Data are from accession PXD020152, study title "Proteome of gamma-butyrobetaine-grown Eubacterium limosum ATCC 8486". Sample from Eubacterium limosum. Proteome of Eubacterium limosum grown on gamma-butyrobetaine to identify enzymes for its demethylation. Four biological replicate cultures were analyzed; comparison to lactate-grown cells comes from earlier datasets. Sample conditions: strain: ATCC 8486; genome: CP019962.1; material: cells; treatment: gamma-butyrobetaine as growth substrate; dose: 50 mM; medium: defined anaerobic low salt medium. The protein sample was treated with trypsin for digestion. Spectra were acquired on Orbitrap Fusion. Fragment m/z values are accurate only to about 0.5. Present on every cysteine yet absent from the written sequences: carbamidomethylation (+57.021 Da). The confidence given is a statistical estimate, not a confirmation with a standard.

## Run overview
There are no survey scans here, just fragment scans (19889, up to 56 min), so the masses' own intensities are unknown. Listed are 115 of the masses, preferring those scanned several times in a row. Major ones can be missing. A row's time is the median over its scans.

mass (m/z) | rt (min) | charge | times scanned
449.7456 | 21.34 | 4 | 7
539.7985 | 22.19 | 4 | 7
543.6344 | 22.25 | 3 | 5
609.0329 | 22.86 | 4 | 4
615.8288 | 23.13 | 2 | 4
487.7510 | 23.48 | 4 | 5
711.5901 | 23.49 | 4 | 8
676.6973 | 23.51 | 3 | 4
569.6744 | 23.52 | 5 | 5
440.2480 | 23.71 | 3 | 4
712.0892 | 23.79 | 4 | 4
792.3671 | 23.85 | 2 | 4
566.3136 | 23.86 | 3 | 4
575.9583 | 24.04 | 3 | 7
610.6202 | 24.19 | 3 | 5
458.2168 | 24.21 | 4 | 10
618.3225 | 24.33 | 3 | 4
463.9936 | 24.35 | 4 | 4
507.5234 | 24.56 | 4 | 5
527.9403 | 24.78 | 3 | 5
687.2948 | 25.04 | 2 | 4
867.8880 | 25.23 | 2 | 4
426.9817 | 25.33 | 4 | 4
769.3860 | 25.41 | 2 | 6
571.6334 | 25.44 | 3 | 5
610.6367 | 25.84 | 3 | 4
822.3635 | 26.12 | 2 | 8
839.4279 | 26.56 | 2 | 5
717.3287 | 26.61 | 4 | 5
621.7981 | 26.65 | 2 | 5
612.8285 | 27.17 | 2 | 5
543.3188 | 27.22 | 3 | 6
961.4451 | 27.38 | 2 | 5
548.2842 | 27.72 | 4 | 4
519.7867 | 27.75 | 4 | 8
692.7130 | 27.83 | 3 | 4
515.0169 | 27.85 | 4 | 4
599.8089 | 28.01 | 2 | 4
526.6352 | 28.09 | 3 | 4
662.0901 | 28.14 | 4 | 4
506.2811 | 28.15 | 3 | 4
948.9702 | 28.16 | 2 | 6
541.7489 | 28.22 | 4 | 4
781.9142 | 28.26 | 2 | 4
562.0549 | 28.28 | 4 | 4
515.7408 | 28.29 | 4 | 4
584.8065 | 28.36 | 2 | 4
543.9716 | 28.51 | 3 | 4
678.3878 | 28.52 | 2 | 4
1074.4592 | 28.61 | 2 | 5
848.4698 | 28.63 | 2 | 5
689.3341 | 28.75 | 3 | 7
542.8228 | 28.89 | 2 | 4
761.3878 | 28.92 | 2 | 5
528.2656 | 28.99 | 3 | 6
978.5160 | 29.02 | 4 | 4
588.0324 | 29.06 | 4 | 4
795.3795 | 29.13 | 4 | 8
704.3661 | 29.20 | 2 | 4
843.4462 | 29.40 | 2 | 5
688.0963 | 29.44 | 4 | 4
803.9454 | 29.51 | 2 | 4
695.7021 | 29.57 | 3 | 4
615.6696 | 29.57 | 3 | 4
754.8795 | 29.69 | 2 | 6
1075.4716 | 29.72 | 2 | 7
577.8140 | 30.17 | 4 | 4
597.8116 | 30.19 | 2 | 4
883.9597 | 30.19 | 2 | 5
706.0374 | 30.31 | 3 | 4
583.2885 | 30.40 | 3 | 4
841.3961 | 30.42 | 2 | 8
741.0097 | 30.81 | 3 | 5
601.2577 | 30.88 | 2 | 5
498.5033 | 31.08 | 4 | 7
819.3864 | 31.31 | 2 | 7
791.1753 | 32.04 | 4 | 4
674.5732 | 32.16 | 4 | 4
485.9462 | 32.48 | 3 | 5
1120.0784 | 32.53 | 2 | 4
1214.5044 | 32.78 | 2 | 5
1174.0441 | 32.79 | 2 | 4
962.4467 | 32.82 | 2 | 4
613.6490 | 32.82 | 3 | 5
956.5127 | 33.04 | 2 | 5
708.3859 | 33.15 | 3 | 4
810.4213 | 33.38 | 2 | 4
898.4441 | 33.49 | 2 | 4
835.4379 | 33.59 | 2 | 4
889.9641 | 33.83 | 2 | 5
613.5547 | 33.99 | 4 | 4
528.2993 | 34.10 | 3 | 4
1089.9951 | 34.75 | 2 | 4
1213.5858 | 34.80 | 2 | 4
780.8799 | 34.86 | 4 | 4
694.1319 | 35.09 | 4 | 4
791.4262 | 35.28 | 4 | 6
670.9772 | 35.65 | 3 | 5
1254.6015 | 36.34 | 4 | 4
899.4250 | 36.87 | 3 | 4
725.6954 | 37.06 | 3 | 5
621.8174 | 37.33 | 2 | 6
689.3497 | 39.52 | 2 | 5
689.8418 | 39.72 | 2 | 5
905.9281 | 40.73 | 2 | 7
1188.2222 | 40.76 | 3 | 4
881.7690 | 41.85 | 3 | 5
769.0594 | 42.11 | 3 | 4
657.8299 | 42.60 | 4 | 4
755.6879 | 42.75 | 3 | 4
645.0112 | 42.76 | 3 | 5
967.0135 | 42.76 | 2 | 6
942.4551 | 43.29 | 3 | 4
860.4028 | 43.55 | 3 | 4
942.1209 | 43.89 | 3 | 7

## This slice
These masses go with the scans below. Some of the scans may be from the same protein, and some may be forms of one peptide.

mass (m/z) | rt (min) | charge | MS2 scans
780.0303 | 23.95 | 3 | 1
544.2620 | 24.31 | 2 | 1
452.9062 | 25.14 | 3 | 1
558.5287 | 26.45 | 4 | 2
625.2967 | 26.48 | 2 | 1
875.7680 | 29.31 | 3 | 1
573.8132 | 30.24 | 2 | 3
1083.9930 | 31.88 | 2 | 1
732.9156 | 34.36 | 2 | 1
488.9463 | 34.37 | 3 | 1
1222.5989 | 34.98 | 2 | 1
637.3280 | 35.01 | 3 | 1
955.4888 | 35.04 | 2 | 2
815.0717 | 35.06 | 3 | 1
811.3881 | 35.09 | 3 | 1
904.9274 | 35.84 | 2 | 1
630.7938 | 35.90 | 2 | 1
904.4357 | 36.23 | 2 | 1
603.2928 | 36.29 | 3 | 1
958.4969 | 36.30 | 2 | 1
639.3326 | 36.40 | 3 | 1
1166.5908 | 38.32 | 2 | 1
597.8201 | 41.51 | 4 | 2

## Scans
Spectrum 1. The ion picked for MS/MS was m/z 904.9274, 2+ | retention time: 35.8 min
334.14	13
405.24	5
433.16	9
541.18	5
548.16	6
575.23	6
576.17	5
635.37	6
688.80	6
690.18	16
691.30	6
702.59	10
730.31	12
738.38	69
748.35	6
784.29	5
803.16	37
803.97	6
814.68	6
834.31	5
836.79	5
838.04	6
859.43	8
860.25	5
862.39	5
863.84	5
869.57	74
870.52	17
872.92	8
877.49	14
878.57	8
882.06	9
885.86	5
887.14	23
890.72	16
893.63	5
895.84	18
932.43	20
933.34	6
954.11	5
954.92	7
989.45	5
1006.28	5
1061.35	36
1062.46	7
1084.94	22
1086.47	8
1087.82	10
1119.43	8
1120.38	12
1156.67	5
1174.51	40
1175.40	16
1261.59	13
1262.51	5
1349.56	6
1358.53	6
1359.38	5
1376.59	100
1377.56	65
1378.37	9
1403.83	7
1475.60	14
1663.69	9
Matched peaks:
575.23,y5
690.18,y6
932.43,y8
1061.35,y9
1174.51,y10
1261.59,y11
1376.59,y12
688.80,y12++
1475.60,y13
738.38,y13++
334.14,b3
433.16,b4
548.16,b5
635.37,b6
748.35,b7
877.49,b8
1006.28,b9
1119.43,b10
1349.56,b12
1156.67,y10-H2O
1358.53,y12-H2O
730.31,b7-H2O
859.43,b8-H2O
989.45,b9-NH3
405.24,a4
803.16,y7 or y14++
895.84,prec-H2O++
691.30,y6 M+1
878.57,b8 M+1
933.34,y8 M+1
1062.46,y9 M+1
1175.40,y10 M+1
1262.51,y11 M+1
1359.38,y12-H2O M+1
1377.56,y12 M+1
Putative IDs: {"GFEVN(deam)SLEELDDALEK": "almost certain, 99%"}

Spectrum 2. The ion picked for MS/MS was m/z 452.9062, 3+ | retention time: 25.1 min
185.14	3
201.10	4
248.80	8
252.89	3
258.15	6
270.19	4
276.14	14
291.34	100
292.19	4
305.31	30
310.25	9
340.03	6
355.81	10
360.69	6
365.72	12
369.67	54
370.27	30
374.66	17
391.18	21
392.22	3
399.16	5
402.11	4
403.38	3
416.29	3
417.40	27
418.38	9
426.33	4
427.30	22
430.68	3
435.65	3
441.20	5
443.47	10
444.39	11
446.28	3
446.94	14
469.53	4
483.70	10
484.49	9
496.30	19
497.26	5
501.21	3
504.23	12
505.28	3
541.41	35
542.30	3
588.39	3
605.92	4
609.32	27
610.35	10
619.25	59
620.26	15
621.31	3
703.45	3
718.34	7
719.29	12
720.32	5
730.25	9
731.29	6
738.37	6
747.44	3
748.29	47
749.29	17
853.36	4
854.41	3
Matched peaks:
276.14,y2
391.18,y3
504.23,y4
619.25,y5
310.25,y5++
748.29,y6
374.66,y6++
270.19,b2
399.16,b3
496.30,b4
609.32,b5
305.31,b5++
738.37,b6
369.67,b6++
853.36,b7
427.30,b7++
483.70,b8++
541.41,b9++
605.92,b10++
258.15,y2-H2O
730.25,y6-H2O
365.72,y6-H2O++
446.94,prec-H2O+++
392.22,y3 M+1
497.26,b4 M+1
505.28,y4 M+1
610.35,b5 M+1
620.26,y5 M+1
749.29,y6 M+1
Putative IDs: {"LREPLEDIDEK": "almost certain, 99%"}

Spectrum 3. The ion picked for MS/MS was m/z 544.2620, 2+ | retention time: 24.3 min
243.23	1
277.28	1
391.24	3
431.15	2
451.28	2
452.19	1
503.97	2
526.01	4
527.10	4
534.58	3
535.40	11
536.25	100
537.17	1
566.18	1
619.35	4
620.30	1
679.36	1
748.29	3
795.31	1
Relative to scan 2, this peptide measures about 269.19 Da lighter. Recurring here: that scan's y3, y5 and y6.
Matched peaks:
391.24,y3
619.35,y5
748.29,y6
431.15,y7++
535.40,prec-H2O++
536.25,prec-NH3++
620.30,y5 M+1
Putative IDs: {"EPLEDIDEK": "almost certain, 99%"}

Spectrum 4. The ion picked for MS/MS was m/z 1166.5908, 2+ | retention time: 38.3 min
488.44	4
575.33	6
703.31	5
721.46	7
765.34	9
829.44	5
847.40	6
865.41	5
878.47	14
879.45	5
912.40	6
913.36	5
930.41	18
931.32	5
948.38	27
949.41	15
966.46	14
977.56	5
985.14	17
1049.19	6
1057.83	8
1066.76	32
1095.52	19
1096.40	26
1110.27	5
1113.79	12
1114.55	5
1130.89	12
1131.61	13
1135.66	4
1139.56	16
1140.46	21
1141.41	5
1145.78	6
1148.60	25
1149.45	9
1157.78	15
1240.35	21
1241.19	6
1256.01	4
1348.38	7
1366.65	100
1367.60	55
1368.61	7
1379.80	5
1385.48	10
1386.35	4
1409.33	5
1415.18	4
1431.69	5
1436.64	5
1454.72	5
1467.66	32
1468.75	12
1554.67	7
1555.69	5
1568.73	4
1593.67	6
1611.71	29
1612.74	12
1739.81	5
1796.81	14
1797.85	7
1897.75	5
Matched peaks:
765.34,y6
878.47,y7
977.56,y8
1140.46,y9
1366.65,y11
1467.66,y12
1554.67,y13
1611.71,y14
1739.81,y15
1796.81,y16
1897.75,y17
985.14,y18++
1066.76,y19++
721.46,b7
865.41,b9
966.46,b10
1454.72,b14
1593.67,y14-H2O
575.33,b6-H2O
703.31,b7-H2O
847.40,b9-H2O
948.38,b10-H2O
1436.64,b14-H2O
1157.78,prec-H2O++
879.45,y7 M+1
949.41,b10-H2O M+1
1141.41,y9 M+1
1367.60,y11 M+1
1468.75,y12 M+1
1555.69,y13 M+1
1612.74,y14 M+1
1797.85,y16 M+1
Putative IDs: {"TVYATGQGSTPEYVLNYLLDK": "almost certain, 99%"}

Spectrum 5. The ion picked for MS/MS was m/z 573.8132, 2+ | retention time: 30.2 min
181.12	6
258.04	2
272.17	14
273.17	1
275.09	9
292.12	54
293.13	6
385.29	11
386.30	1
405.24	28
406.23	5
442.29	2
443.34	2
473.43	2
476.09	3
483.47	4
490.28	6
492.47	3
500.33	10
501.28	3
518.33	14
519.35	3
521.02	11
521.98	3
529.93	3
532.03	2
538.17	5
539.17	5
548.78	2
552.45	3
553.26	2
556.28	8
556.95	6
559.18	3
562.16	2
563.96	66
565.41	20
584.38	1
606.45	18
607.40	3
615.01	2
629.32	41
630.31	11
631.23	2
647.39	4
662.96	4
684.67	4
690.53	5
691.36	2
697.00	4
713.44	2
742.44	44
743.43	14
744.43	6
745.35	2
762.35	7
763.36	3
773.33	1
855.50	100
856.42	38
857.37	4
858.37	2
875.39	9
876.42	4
Matched peaks:
272.17,y2
385.29,y3
500.33,y4
629.32,y5
742.44,y6
855.50,y7
292.12,b2
405.24,b3
518.33,b4
647.39,b5
762.35,b6
875.39,b7
275.09,b2-NH3
490.28,a4
386.30,y3 M+1
406.23,b3 M+1
519.35,b4 M+1
743.43,y6 M+1
763.36,b6 M+1
856.42,y7 M+1
876.42,b7 M+1
Putative IDs: {"YQLIEDLPR": "almost certain, 99%"}

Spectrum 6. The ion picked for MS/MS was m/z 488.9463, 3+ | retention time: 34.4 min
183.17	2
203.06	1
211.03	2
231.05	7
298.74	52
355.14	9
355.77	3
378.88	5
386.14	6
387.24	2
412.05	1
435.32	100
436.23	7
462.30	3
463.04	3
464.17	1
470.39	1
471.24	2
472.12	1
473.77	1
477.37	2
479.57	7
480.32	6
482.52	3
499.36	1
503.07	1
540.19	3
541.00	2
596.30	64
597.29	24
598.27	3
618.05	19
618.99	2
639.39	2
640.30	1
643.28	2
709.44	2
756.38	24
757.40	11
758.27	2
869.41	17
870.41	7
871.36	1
Matched peaks:
386.14,y3
596.30,y5
298.74,y5++
709.44,y6
355.14,y6++
618.05,y11++
231.05,b2
643.28,b6
756.38,b7
378.88,b7++
869.41,b8
435.32,b8++
540.19,b10++
387.24,y3 M+1
597.29,y5 M+1
757.40,b7 M+1
870.41,b8 M+1
Putative IDs: {"TEPFPAIIPIPNR": "almost certain, 99%"}

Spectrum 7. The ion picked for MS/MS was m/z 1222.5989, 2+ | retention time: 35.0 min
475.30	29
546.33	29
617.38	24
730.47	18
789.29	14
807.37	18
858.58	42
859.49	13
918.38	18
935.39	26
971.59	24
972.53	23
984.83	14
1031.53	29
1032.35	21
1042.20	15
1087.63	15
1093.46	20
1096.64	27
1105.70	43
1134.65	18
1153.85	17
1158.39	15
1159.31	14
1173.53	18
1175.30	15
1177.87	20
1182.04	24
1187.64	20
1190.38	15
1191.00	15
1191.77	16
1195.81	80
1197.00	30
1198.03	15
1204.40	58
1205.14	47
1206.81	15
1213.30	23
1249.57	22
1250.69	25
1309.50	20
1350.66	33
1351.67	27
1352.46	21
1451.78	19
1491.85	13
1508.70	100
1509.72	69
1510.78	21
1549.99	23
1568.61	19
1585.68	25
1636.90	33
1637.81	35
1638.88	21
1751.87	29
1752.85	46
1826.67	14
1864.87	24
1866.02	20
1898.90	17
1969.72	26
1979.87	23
Matched peaks:
475.30,y5
546.33,y6
617.38,y7
730.47,y8
858.58,y9
971.59,y10
1134.65,y11
1249.57,y12
1350.66,y13
1451.78,y14
1508.70,y15
1636.90,y16
1751.87,y17
1864.87,y18
1979.87,y19
807.37,b7
935.39,b8
1093.46,b10
1309.50,b12
1585.68,b14
789.29,b7-H2O
918.38,b8-NH3
1568.61,b14-NH3
1213.30,prec-H2O++
859.49,y9 M+1
1351.67,y13 M+1
1509.72,y15 M+1
1637.81,y16 M+1
1866.02,y18 M+1
Putative IDs: {"YAQTDLDQGTTDYLQLAAASGIK selected as M+1": "more likely than not, 65%", "YAQTDLDQGTTDYLQ(deam)LAAASGIK": "less likely, 20%"}

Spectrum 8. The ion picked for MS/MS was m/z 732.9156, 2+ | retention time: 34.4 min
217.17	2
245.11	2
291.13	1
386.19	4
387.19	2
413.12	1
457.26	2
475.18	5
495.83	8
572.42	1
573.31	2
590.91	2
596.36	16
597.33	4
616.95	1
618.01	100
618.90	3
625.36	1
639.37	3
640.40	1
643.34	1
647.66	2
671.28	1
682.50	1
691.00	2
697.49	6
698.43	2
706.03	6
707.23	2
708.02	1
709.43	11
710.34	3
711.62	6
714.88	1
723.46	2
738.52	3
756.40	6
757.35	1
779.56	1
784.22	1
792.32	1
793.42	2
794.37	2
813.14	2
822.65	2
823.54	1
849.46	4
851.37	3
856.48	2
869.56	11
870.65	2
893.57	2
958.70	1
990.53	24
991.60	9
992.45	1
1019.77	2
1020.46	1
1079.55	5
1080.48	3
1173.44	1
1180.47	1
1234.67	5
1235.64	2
Same neutral mass as scan 6, at another charge and at about the same time. Shared peaks include that scan's b6, b7, b8, y3, y5, y6 and y11++.
Matched peaks:
386.19,y3
596.36,y5
709.43,y6
893.57,y8
990.53,y9
495.83,y9++
1234.67,y11
618.01,y11++
475.18,b4
643.34,b6
756.40,b7
869.56,b8
1079.55,b10
851.37,b8-H2O
597.33,y5 M+1
710.34,y6 M+1
757.35,b7 M+1
870.65,b8 M+1
991.60,y9 M+1
1080.48,b10 M+1
1235.64,y11 M+1
Putative IDs: {"TEPFPAIIPIPNR": "almost certain, 99%"}

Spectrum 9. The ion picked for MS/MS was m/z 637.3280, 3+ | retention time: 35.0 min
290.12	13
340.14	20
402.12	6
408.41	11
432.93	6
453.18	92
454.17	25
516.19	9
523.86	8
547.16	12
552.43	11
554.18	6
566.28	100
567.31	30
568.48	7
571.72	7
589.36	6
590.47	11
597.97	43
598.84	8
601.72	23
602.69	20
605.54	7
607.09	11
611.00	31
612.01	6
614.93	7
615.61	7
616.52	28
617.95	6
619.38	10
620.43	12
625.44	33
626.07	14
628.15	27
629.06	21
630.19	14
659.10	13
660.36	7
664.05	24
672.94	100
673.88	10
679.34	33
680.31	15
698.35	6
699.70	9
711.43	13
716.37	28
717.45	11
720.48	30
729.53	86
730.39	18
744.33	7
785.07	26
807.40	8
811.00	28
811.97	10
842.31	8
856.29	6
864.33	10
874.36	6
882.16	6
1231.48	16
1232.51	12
Matched peaks:
290.12,y2
453.18,y3
566.28,y4
679.34,y5
340.14,y5++
807.40,y6
864.33,y7
432.93,y7++
554.18,y9++
597.97,y10++
711.43,y12++
785.07,y13++
716.37,b6
523.86,b9++
552.43,b10++
1231.48,b11
616.52,b11++
672.94,b12++
729.53,b13++
811.00,b14++
882.16,y15-H2O++
698.35,b6-H2O
664.05,b12-H2O++
720.48,b13-H2O++
454.17,y3 M+1
567.31,y4 M+1
680.31,y5 M+1
717.45,b6 M+1
1232.51,b11 M+1
Putative IDs: {"EVIFNLSNEGQILYDR": "almost certain, 99%"}

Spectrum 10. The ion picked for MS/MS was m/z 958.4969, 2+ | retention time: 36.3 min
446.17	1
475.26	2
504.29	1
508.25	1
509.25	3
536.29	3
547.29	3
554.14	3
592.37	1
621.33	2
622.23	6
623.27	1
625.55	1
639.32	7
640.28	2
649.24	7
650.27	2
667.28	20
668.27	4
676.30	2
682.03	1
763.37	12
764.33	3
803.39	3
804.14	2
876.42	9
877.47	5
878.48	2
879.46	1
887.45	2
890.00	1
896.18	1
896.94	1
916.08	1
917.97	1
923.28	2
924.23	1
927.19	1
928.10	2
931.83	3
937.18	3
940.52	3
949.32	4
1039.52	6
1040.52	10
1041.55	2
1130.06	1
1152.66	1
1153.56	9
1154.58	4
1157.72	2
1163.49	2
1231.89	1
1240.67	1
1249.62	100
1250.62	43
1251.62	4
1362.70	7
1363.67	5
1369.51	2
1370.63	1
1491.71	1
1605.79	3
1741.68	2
Matched peaks:
547.29,y5
676.30,y6
763.37,y7
876.42,y8
1039.52,y9
1249.62,y11
1362.70,y12
1605.79,y15
803.39,y15++
554.14,b5
667.28,b6
764.33,b7
1040.52,b9
1153.56,b10
1369.51,b12
536.29,b5-H2O
649.24,b6-H2O
639.32,a6
650.27,b6-H2O M+1
668.27,b6 M+1
1041.55,b9 M+1
1154.58,b10 M+1
1250.62,y11 M+1
1363.67,y12 M+1
1370.63,b12 M+1
Putative IDs: {"FYGGEIPLYISETSALR": "almost certain, 99%"}

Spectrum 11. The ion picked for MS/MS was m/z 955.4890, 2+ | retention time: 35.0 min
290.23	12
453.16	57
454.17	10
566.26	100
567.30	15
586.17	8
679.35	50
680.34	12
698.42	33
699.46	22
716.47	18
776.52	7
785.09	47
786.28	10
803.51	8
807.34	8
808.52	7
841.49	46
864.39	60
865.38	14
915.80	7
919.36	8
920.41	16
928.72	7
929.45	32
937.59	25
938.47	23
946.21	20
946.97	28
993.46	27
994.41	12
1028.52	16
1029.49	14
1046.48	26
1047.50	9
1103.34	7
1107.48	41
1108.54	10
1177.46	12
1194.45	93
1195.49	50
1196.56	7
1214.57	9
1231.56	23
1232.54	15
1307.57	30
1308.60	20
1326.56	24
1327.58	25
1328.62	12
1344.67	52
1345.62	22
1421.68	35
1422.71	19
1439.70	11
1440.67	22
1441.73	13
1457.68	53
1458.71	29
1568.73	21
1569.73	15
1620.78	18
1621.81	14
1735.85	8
Same neutral mass as scan 9, in a different charge state and at about the same time. Recurring here: scan 9's b11, y2, y3, y4, y5, y6, y7 and y13++.
Matched peaks:
290.23,y2
453.16,y3
566.26,y4
679.35,y5
807.34,y6
864.39,y7
993.46,y8
1107.48,y9
1194.45,y10
1307.57,y11
1421.68,y12
1568.73,y13
785.09,y13++
841.49,y14++
716.47,b6
803.51,b7
1046.48,b9
1103.34,b10
1231.56,b11
1344.67,b12
1457.68,b13
1620.78,b14
1735.85,b15
1177.46,y10-NH3
586.17,b5-NH3
698.42,b6-H2O
1028.52,b9-H2O
1214.57,b11-NH3
1326.56,b12-H2O
1327.58,b12-NH3
1439.70,b13-H2O
1440.67,b13-NH3
454.17,y3 M+1
567.30,y4 M+1
680.34,y5 M+1
865.38,y7 M+1
994.41,y8 M+1
1047.50,b9 M+1
1108.54,y9 M+1
1195.49,y10 M+1
1232.54,b11 M+1
1308.60,y11 M+1
1328.62,b12-NH3 M+1
1345.62,b12 M+1
1422.71,y12 M+1
1441.73,b13-NH3 M+1
1458.71,b13 M+1
1569.73,y13 M+1
1621.81,b14 M+1
Putative IDs: {"EVIFNLSNEGQILYDR": "almost certain, 99%"}

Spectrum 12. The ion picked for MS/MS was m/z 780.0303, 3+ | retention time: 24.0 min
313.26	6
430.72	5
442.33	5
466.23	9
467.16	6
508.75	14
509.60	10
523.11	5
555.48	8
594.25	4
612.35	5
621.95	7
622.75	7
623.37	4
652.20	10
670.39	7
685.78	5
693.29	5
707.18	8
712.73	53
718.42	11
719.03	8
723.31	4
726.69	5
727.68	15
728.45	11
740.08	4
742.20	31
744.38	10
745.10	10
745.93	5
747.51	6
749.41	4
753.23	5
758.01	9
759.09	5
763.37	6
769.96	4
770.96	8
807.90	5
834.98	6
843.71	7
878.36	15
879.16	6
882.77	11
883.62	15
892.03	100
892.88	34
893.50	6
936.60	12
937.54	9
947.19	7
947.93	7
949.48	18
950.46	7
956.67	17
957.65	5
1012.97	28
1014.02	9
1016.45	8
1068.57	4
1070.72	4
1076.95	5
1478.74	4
Matched peaks:
466.23,y4
652.20,y6
723.31,y7
430.72,y8++
1016.45,y10
508.75,y10++
763.37,y14++
892.03,y16++
956.67,y17++
1012.97,y18++
1076.95,y19++
718.42,y19+++
742.20,y20+++
313.26,b3
555.48,b5
949.48,b8
807.90,b14++
936.60,b17++
882.77,y16-H2O++
712.73,y19-H2O+++ or y19-NH3+++
950.46,b8 M+1
Putative IDs: {"IAQIEPCHEQN(deam)GVHAADGYAR selected as M+1": "highly likely, 90%"}

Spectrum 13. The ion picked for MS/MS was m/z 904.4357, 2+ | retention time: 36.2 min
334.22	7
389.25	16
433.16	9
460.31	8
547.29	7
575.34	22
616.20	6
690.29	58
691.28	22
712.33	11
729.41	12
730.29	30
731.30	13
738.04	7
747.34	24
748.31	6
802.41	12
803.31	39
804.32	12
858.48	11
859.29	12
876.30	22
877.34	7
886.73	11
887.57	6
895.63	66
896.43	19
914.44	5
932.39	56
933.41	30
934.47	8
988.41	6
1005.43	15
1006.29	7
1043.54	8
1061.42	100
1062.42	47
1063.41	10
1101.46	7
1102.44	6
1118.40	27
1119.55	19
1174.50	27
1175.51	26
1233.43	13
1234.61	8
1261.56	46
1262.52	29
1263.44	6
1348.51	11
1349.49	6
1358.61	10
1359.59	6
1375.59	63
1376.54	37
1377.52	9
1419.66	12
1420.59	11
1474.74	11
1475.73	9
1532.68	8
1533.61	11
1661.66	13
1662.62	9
Against scan 1, the neutral mass is about 0.98 Da lighter. Recurring here: scan 1's b4, y5, y6, y8, y9, y10, y11 and y13++.
Matched peaks:
389.25,y3
460.31,y4
575.34,y5
690.29,y6
803.31,y7
932.39,y8
1061.42,y9
1174.50,y10
1261.56,y11
1375.59,y12
1474.74,y13
738.04,y13++
802.41,y14++
334.22,b3
433.16,b4
547.29,b5
747.34,b7
876.30,b8
1005.43,b9
1118.40,b10
1233.43,b11
1348.51,b12
1419.66,b13
1532.68,b14
1661.66,b15
914.44,y8-H2O
1358.61,y12-NH3
616.20,b6-H2O
730.29,b7-NH3
859.29,b8-NH3
988.41,b9-NH3
1101.46,b10-NH3
895.63,prec-H2O++
691.28,y6 M+1
731.30,b7-NH3 M+1
748.31,b7 M+1
804.32,y7 M+1
877.34,b8 M+1
933.41,y8 M+1
1006.29,b9 M+1
1062.42,y9 M+1
1119.55,b10 M+1
1234.61,b11 M+1
1262.52,y11 M+1
1349.49,b12 M+1
1359.59,y12-NH3 M+1
1376.54,y12 M+1
1420.59,b13 M+1
1475.73,y13 M+1
1662.62,b15 M+1
Putative IDs: {"GFEVNSLEELDDALEK": "almost certain, 99%"}

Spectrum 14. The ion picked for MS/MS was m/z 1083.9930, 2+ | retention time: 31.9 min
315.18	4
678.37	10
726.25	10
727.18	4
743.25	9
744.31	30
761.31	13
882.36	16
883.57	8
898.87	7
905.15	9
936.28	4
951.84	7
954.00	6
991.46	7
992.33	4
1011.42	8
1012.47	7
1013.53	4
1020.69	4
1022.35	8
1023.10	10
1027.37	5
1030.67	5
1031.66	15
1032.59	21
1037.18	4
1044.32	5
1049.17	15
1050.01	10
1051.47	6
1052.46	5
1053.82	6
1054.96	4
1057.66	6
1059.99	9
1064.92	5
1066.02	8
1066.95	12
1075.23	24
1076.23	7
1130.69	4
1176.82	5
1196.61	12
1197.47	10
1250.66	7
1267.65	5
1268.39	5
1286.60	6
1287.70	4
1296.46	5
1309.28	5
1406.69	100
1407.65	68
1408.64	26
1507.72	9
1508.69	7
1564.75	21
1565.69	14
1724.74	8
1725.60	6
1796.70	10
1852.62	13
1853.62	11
Matched peaks:
315.18,y3
678.37,y6
882.36,y8
1011.42,y9
1196.61,y11
1406.69,y13
1507.72,y14
1564.75,y15
1724.74,y16
991.46,y19++
761.31,b8
954.00,y18-H2O++
743.25,b8-H2O
744.31,b8-NH3
1267.65,b13-H2O
1268.39,b13-NH3
1075.23,prec-H2O++
1197.47,y11 M+1
1407.65,y13 M+1
1508.69,y14 M+1
1565.69,y15 M+1
1725.60,y16 M+1
Putative IDs: {"NAGEACGTPLNAEGFTFDPAK": "almost certain, 99%"}

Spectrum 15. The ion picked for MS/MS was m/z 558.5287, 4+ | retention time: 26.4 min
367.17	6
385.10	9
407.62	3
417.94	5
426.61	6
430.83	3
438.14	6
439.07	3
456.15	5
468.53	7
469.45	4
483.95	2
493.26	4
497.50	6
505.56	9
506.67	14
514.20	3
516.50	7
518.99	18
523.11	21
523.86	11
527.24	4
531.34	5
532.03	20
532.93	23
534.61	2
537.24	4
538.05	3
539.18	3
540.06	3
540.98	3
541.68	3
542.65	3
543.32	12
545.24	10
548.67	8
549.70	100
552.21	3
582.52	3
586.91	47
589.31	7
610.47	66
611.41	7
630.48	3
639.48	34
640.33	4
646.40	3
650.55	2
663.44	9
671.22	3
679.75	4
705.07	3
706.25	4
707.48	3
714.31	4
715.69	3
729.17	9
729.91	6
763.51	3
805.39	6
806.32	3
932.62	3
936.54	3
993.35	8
Matched peaks: -
Putative IDs: unknown

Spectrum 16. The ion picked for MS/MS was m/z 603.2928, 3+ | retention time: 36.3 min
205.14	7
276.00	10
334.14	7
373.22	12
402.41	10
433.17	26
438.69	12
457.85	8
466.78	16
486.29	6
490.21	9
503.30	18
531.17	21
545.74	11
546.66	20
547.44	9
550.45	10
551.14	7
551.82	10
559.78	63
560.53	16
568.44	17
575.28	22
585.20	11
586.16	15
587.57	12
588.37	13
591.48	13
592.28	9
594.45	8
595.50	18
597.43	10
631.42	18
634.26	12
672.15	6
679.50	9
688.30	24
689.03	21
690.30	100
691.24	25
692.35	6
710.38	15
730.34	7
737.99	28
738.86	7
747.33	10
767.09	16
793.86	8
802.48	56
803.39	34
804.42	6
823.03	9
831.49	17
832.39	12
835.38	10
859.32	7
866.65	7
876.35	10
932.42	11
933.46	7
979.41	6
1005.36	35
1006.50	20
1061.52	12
Same neutral mass as scan 13, at another charge and at about the same time. The peaks in common include that scan's b9, y5, y6, y7, y8, y9, y13++ and y14++.
Matched peaks:
276.00,y2
575.28,y5
690.30,y6
803.39,y7
402.41,y7++
932.42,y8
466.78,y8++
1061.52,y9
531.17,y9++
631.42,y11++
688.30,y12++
737.99,y13++
802.48,y14++
205.14,b2
334.14,b3
433.17,b4
634.26,b6
747.33,b7
876.35,b8
438.69,b8++
1005.36,b9
503.30,b9++
559.78,b10++
710.38,b13++
767.09,b14++
831.49,b15++
679.50,y12-H2O++
730.34,b7-NH3
859.32,b8-NH3
597.43,prec-H2O+++
691.24,y6 M+1
804.42,y7 M+1
933.46,y8 M+1
1006.50,b9 M+1
Putative IDs: {"GFEVNSLEELDDALEK": "almost certain, 99%"}

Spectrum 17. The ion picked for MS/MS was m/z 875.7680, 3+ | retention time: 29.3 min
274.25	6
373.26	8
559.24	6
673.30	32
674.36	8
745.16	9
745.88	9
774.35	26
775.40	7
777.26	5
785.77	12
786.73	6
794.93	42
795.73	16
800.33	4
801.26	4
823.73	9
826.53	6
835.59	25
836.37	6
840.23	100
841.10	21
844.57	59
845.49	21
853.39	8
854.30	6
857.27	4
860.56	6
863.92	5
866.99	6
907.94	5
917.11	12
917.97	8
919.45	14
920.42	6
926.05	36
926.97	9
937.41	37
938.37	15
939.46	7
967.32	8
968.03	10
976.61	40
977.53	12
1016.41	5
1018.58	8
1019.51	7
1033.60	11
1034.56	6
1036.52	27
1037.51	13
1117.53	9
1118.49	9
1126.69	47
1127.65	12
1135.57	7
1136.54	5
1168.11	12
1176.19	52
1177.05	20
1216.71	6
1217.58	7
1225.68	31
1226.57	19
Matched peaks: -
Putative IDs: not identified

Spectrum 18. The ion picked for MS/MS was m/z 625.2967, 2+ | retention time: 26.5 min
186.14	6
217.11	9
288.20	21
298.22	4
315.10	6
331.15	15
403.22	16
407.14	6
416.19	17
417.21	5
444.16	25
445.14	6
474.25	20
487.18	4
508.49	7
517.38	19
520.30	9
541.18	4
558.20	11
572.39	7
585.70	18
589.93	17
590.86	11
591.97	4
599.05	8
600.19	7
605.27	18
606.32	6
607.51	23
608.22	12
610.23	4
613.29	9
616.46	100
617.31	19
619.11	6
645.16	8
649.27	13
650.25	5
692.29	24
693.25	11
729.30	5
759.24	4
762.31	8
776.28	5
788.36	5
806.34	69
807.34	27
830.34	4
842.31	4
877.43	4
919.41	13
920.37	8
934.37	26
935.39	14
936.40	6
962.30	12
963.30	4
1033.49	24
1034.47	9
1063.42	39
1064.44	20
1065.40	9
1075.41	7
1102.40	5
Matched peaks:
288.20,y2
403.22,y3
474.25,y4
605.27,y5
692.29,y6
806.34,y7
919.41,y8
1033.49,y9
517.38,y9++
217.11,b2
331.15,b3
444.16,b4
558.20,b5
645.16,b6
776.28,b7
962.30,b9
1075.41,b10
788.36,y7-H2O
541.18,b5-NH3
759.24,b7-NH3
830.34,b8-NH3
416.19,a4
934.37,a9
616.46,prec-H2O++
445.14,b4 M+1
606.32,y5 M+1
693.25,y6 M+1
807.34,y7 M+1
920.37,y8 M+1
963.30,b9 M+1
1034.47,y9 M+1
Putative IDs: {"SENINSMADLR": "almost certain, 99%"}

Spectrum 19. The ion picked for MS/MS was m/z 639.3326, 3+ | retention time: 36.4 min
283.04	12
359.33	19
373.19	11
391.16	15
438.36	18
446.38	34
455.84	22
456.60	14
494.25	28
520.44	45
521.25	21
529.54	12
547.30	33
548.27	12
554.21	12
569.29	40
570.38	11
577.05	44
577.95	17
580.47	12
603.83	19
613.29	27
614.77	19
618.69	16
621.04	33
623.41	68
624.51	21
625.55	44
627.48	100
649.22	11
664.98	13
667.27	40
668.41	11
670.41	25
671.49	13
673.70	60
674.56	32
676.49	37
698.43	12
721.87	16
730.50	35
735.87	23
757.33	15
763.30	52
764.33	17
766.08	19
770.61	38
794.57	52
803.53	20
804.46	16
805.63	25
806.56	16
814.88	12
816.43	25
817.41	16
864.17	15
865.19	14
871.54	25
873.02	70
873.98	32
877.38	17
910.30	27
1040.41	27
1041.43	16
Same neutral mass as scan 10, in a different charge state and at about the same time. Shared peaks include scan 10's b5, b6, b9, y5, y6, y7 and y15++.
Matched peaks:
359.33,y3
446.38,y4
547.30,y5
676.49,y6
763.30,y7
520.44,y9++
577.05,y10++
625.55,y11++
803.53,y15++
554.21,b5
667.27,b6
877.38,b8
1040.41,b9
621.04,b11++
735.87,b13++
814.88,b15++
871.54,b16++
649.22,b6-H2O
770.61,b14-H2O++
283.04,a2
548.27,y5 M+1
668.41,b6 M+1
1041.43,b9 M+1
Putative IDs: {"FYGGEIPLYISETSALR": "almost certain, 99%"}

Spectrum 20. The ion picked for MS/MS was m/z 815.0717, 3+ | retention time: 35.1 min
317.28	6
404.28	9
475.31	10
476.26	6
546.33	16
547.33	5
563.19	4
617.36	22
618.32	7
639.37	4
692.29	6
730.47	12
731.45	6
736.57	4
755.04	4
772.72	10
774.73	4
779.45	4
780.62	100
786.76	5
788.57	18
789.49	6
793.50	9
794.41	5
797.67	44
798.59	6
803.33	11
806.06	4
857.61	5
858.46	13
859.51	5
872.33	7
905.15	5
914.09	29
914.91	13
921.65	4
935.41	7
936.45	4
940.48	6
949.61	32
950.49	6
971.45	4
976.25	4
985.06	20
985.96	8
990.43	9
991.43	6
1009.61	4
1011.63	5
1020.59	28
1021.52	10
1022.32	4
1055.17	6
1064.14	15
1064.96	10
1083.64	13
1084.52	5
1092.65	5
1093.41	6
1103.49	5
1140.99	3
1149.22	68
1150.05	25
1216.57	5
Matched peaks:
317.28,y3
404.28,y4
475.31,y5
546.33,y6
617.36,y7
730.47,y8
858.46,y9
755.04,y15++
990.43,y19++
692.29,b6
935.41,b8
1093.41,b10
793.50,b14++
914.09,b16++
949.61,b17++
985.06,b18++
1020.59,b19++
1064.14,b20++
1092.65,b21++
1149.22,b22++
940.48,b17-H2O++
1083.64,b21-H2O++
547.33,y6 M+1
618.32,y7 M+1
731.45,y8 M+1
859.51,y9 M+1
936.45,b8 M+1
Putative IDs: {"YAQTDLDQGTTDYLQLAAASGIK": "highly likely, 90%"}

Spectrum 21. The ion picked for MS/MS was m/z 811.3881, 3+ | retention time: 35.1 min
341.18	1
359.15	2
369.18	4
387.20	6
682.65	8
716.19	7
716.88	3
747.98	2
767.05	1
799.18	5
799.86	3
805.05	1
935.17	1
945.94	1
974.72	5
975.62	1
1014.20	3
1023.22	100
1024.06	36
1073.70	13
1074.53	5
Matched peaks:
974.72,y18++
1023.22,y19++
682.65,y19+++
1073.70,y20++
716.19,y20+++
387.20,b4
1014.20,y19-H2O++
369.18,b4-H2O
Putative IDs: {"N(deam)GLTPGTDVTIEWFGEHSEAAAK selected as M+1": "about even, 60%"}

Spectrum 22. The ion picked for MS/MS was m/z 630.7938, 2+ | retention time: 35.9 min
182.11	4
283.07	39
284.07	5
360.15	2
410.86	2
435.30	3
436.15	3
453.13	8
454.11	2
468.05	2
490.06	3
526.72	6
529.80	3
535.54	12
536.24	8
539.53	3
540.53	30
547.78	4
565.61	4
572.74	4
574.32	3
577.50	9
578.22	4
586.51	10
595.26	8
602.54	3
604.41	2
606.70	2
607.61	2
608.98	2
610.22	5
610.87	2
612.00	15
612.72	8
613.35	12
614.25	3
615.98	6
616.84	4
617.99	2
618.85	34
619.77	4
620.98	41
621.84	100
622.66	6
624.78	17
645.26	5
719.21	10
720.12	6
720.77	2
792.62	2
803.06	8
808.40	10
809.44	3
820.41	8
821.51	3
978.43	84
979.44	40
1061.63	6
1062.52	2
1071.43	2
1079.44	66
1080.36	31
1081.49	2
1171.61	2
Matched peaks:
182.11,y1
283.07,y2
453.13,y4
645.26,b6
808.40,b7
978.43,b9
1079.44,b10
436.15,y4-NH3
621.84,prec-H2O++
454.11,y4 M+1
809.44,b7 M+1
979.44,b9 M+1
1080.36,b10 M+1
Putative IDs: {"VPGEDFYGLTY": "highly likely, 90%"}

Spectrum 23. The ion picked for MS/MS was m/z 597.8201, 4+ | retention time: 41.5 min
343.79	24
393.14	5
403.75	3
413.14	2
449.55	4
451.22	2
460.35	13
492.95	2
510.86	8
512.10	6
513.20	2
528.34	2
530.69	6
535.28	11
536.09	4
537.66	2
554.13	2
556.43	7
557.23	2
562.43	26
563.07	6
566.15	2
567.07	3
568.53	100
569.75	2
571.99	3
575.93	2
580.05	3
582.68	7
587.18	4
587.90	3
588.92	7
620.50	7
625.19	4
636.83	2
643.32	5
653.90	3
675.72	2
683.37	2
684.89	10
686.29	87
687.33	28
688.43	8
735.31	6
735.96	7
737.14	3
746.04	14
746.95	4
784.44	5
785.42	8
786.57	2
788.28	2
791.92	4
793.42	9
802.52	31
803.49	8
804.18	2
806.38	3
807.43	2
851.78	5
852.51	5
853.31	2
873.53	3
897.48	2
Matched peaks:
460.35,y4
686.29,y6
343.79,y6++
785.42,y7
684.89,y13++
643.32,b6
806.38,b7
510.86,b9++
746.04,b14++
802.52,b15++
793.42,b15-H2O++
687.33,y6 M+1
786.57,y7 M+1
Putative IDs: {"EETAVIYITEQAAALVPEAIEK": "almost certain, 99%"}

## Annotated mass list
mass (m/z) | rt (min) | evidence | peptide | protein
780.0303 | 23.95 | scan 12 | IAQIEPCHEQN(deam)GVHAADGYAR selected as M+1 | Acetolactate synthase (A0AAC9W527)
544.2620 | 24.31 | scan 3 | EPLEDIDEK | Transcriptional regulator (A0AAC9QQX3)
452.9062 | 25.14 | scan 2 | LREPLEDIDEK | Transcriptional regulator (A0AAC9QQX3)
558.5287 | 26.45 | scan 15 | unassigned | -
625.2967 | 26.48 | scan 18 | SENINSMADLR | ABC transporter substrate-binding protein (A0AAC9QXT1)
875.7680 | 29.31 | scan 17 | unassigned | -
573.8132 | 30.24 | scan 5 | YQLIEDLPR | Transcriptional regulator (A0AAC9QQX3)
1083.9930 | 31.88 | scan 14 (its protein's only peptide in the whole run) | NAGEACGTPLNAEGFTFDPAK | Uroporphyrinogen decarboxylase (URO-D) domain-containing protein (A0AAC9QTY9) (rests on one peptide)
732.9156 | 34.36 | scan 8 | TEPFPAIIPIPNR | V-type ATP synthase subunit F (A0AAC9QXC4)
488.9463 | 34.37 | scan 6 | TEPFPAIIPIPNR | V-type ATP synthase subunit F (A0AAC9QXC4)
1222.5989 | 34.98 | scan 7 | YAQTDLDQGTTDYLQLAAASGIK selected as M+1 (uncertain) | Acetolactate synthase (A0AAC9W527)
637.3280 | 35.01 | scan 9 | EVIFNLSNEGQILYDR | Transcriptional regulator (A0AAC9QQX3)
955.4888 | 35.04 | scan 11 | EVIFNLSNEGQILYDR | Transcriptional regulator (A0AAC9QQX3)
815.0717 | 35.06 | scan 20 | YAQTDLDQGTTDYLQLAAASGIK | Acetolactate synthase (A0AAC9W527)
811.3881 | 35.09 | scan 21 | N(deam)GLTPGTDVTIEWFGEHSEAAAK selected as M+1 (uncertain) | ABC transporter substrate-binding protein (A0AAC9QXT1), if the peptide is right
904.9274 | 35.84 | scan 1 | GFEVN(deam)SLEELDDALEK | Acetolactate synthase (A0AAC9W527)
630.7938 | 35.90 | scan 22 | VPGEDFYGLTY | ABC transporter substrate-binding protein (A0AAC9QXT1)
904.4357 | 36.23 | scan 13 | GFEVNSLEELDDALEK | Acetolactate synthase (A0AAC9W527)
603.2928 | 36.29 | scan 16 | GFEVNSLEELDDALEK | Acetolactate synthase (A0AAC9W527)
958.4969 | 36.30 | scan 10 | FYGGEIPLYISETSALR | Transcriptional regulator (A0AAC9QQX3)
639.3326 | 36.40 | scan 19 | FYGGEIPLYISETSALR | Transcriptional regulator (A0AAC9QQX3)
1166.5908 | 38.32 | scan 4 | TVYATGQGSTPEYVLNYLLDK | ABC transporter substrate-binding protein (A0AAC9QXT1)
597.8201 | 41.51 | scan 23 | EETAVIYITEQAAALVPEAIEK | V-type ATP synthase subunit F (A0AAC9QXC4)

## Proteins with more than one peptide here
- Scans 1, 7, 12, 13, 16 and 20: 3 peptides of Acetolactate synthase (B2M23_20170, A0AAC9W527). These scans cover residues 47-67 and 481-519 of its 555 residues.
- Scans 2, 3, 5, 9, 10, 11 and 19: 5 peptides of Transcriptional regulator (B2M23_00330, A0AAC9QQX3). These scans cover residues 58-83, 128-143 and 188-198 of its 198 residues.
- Scans 4, 18 and 22: 3 peptides of ABC transporter substrate-binding protein (B2M23_20220, A0AAC9QXT1). These scans cover residues 127-137, 140-160 and 324-334 of its 334 residues. Scan 21 may belong here too.
- Scans 6, 8 and 23: 2 peptides of V-type ATP synthase subunit F (B2M23_17665, A0AAC9QXC4). These scans cover residues 45-66 and 69-81 of its 105 residues.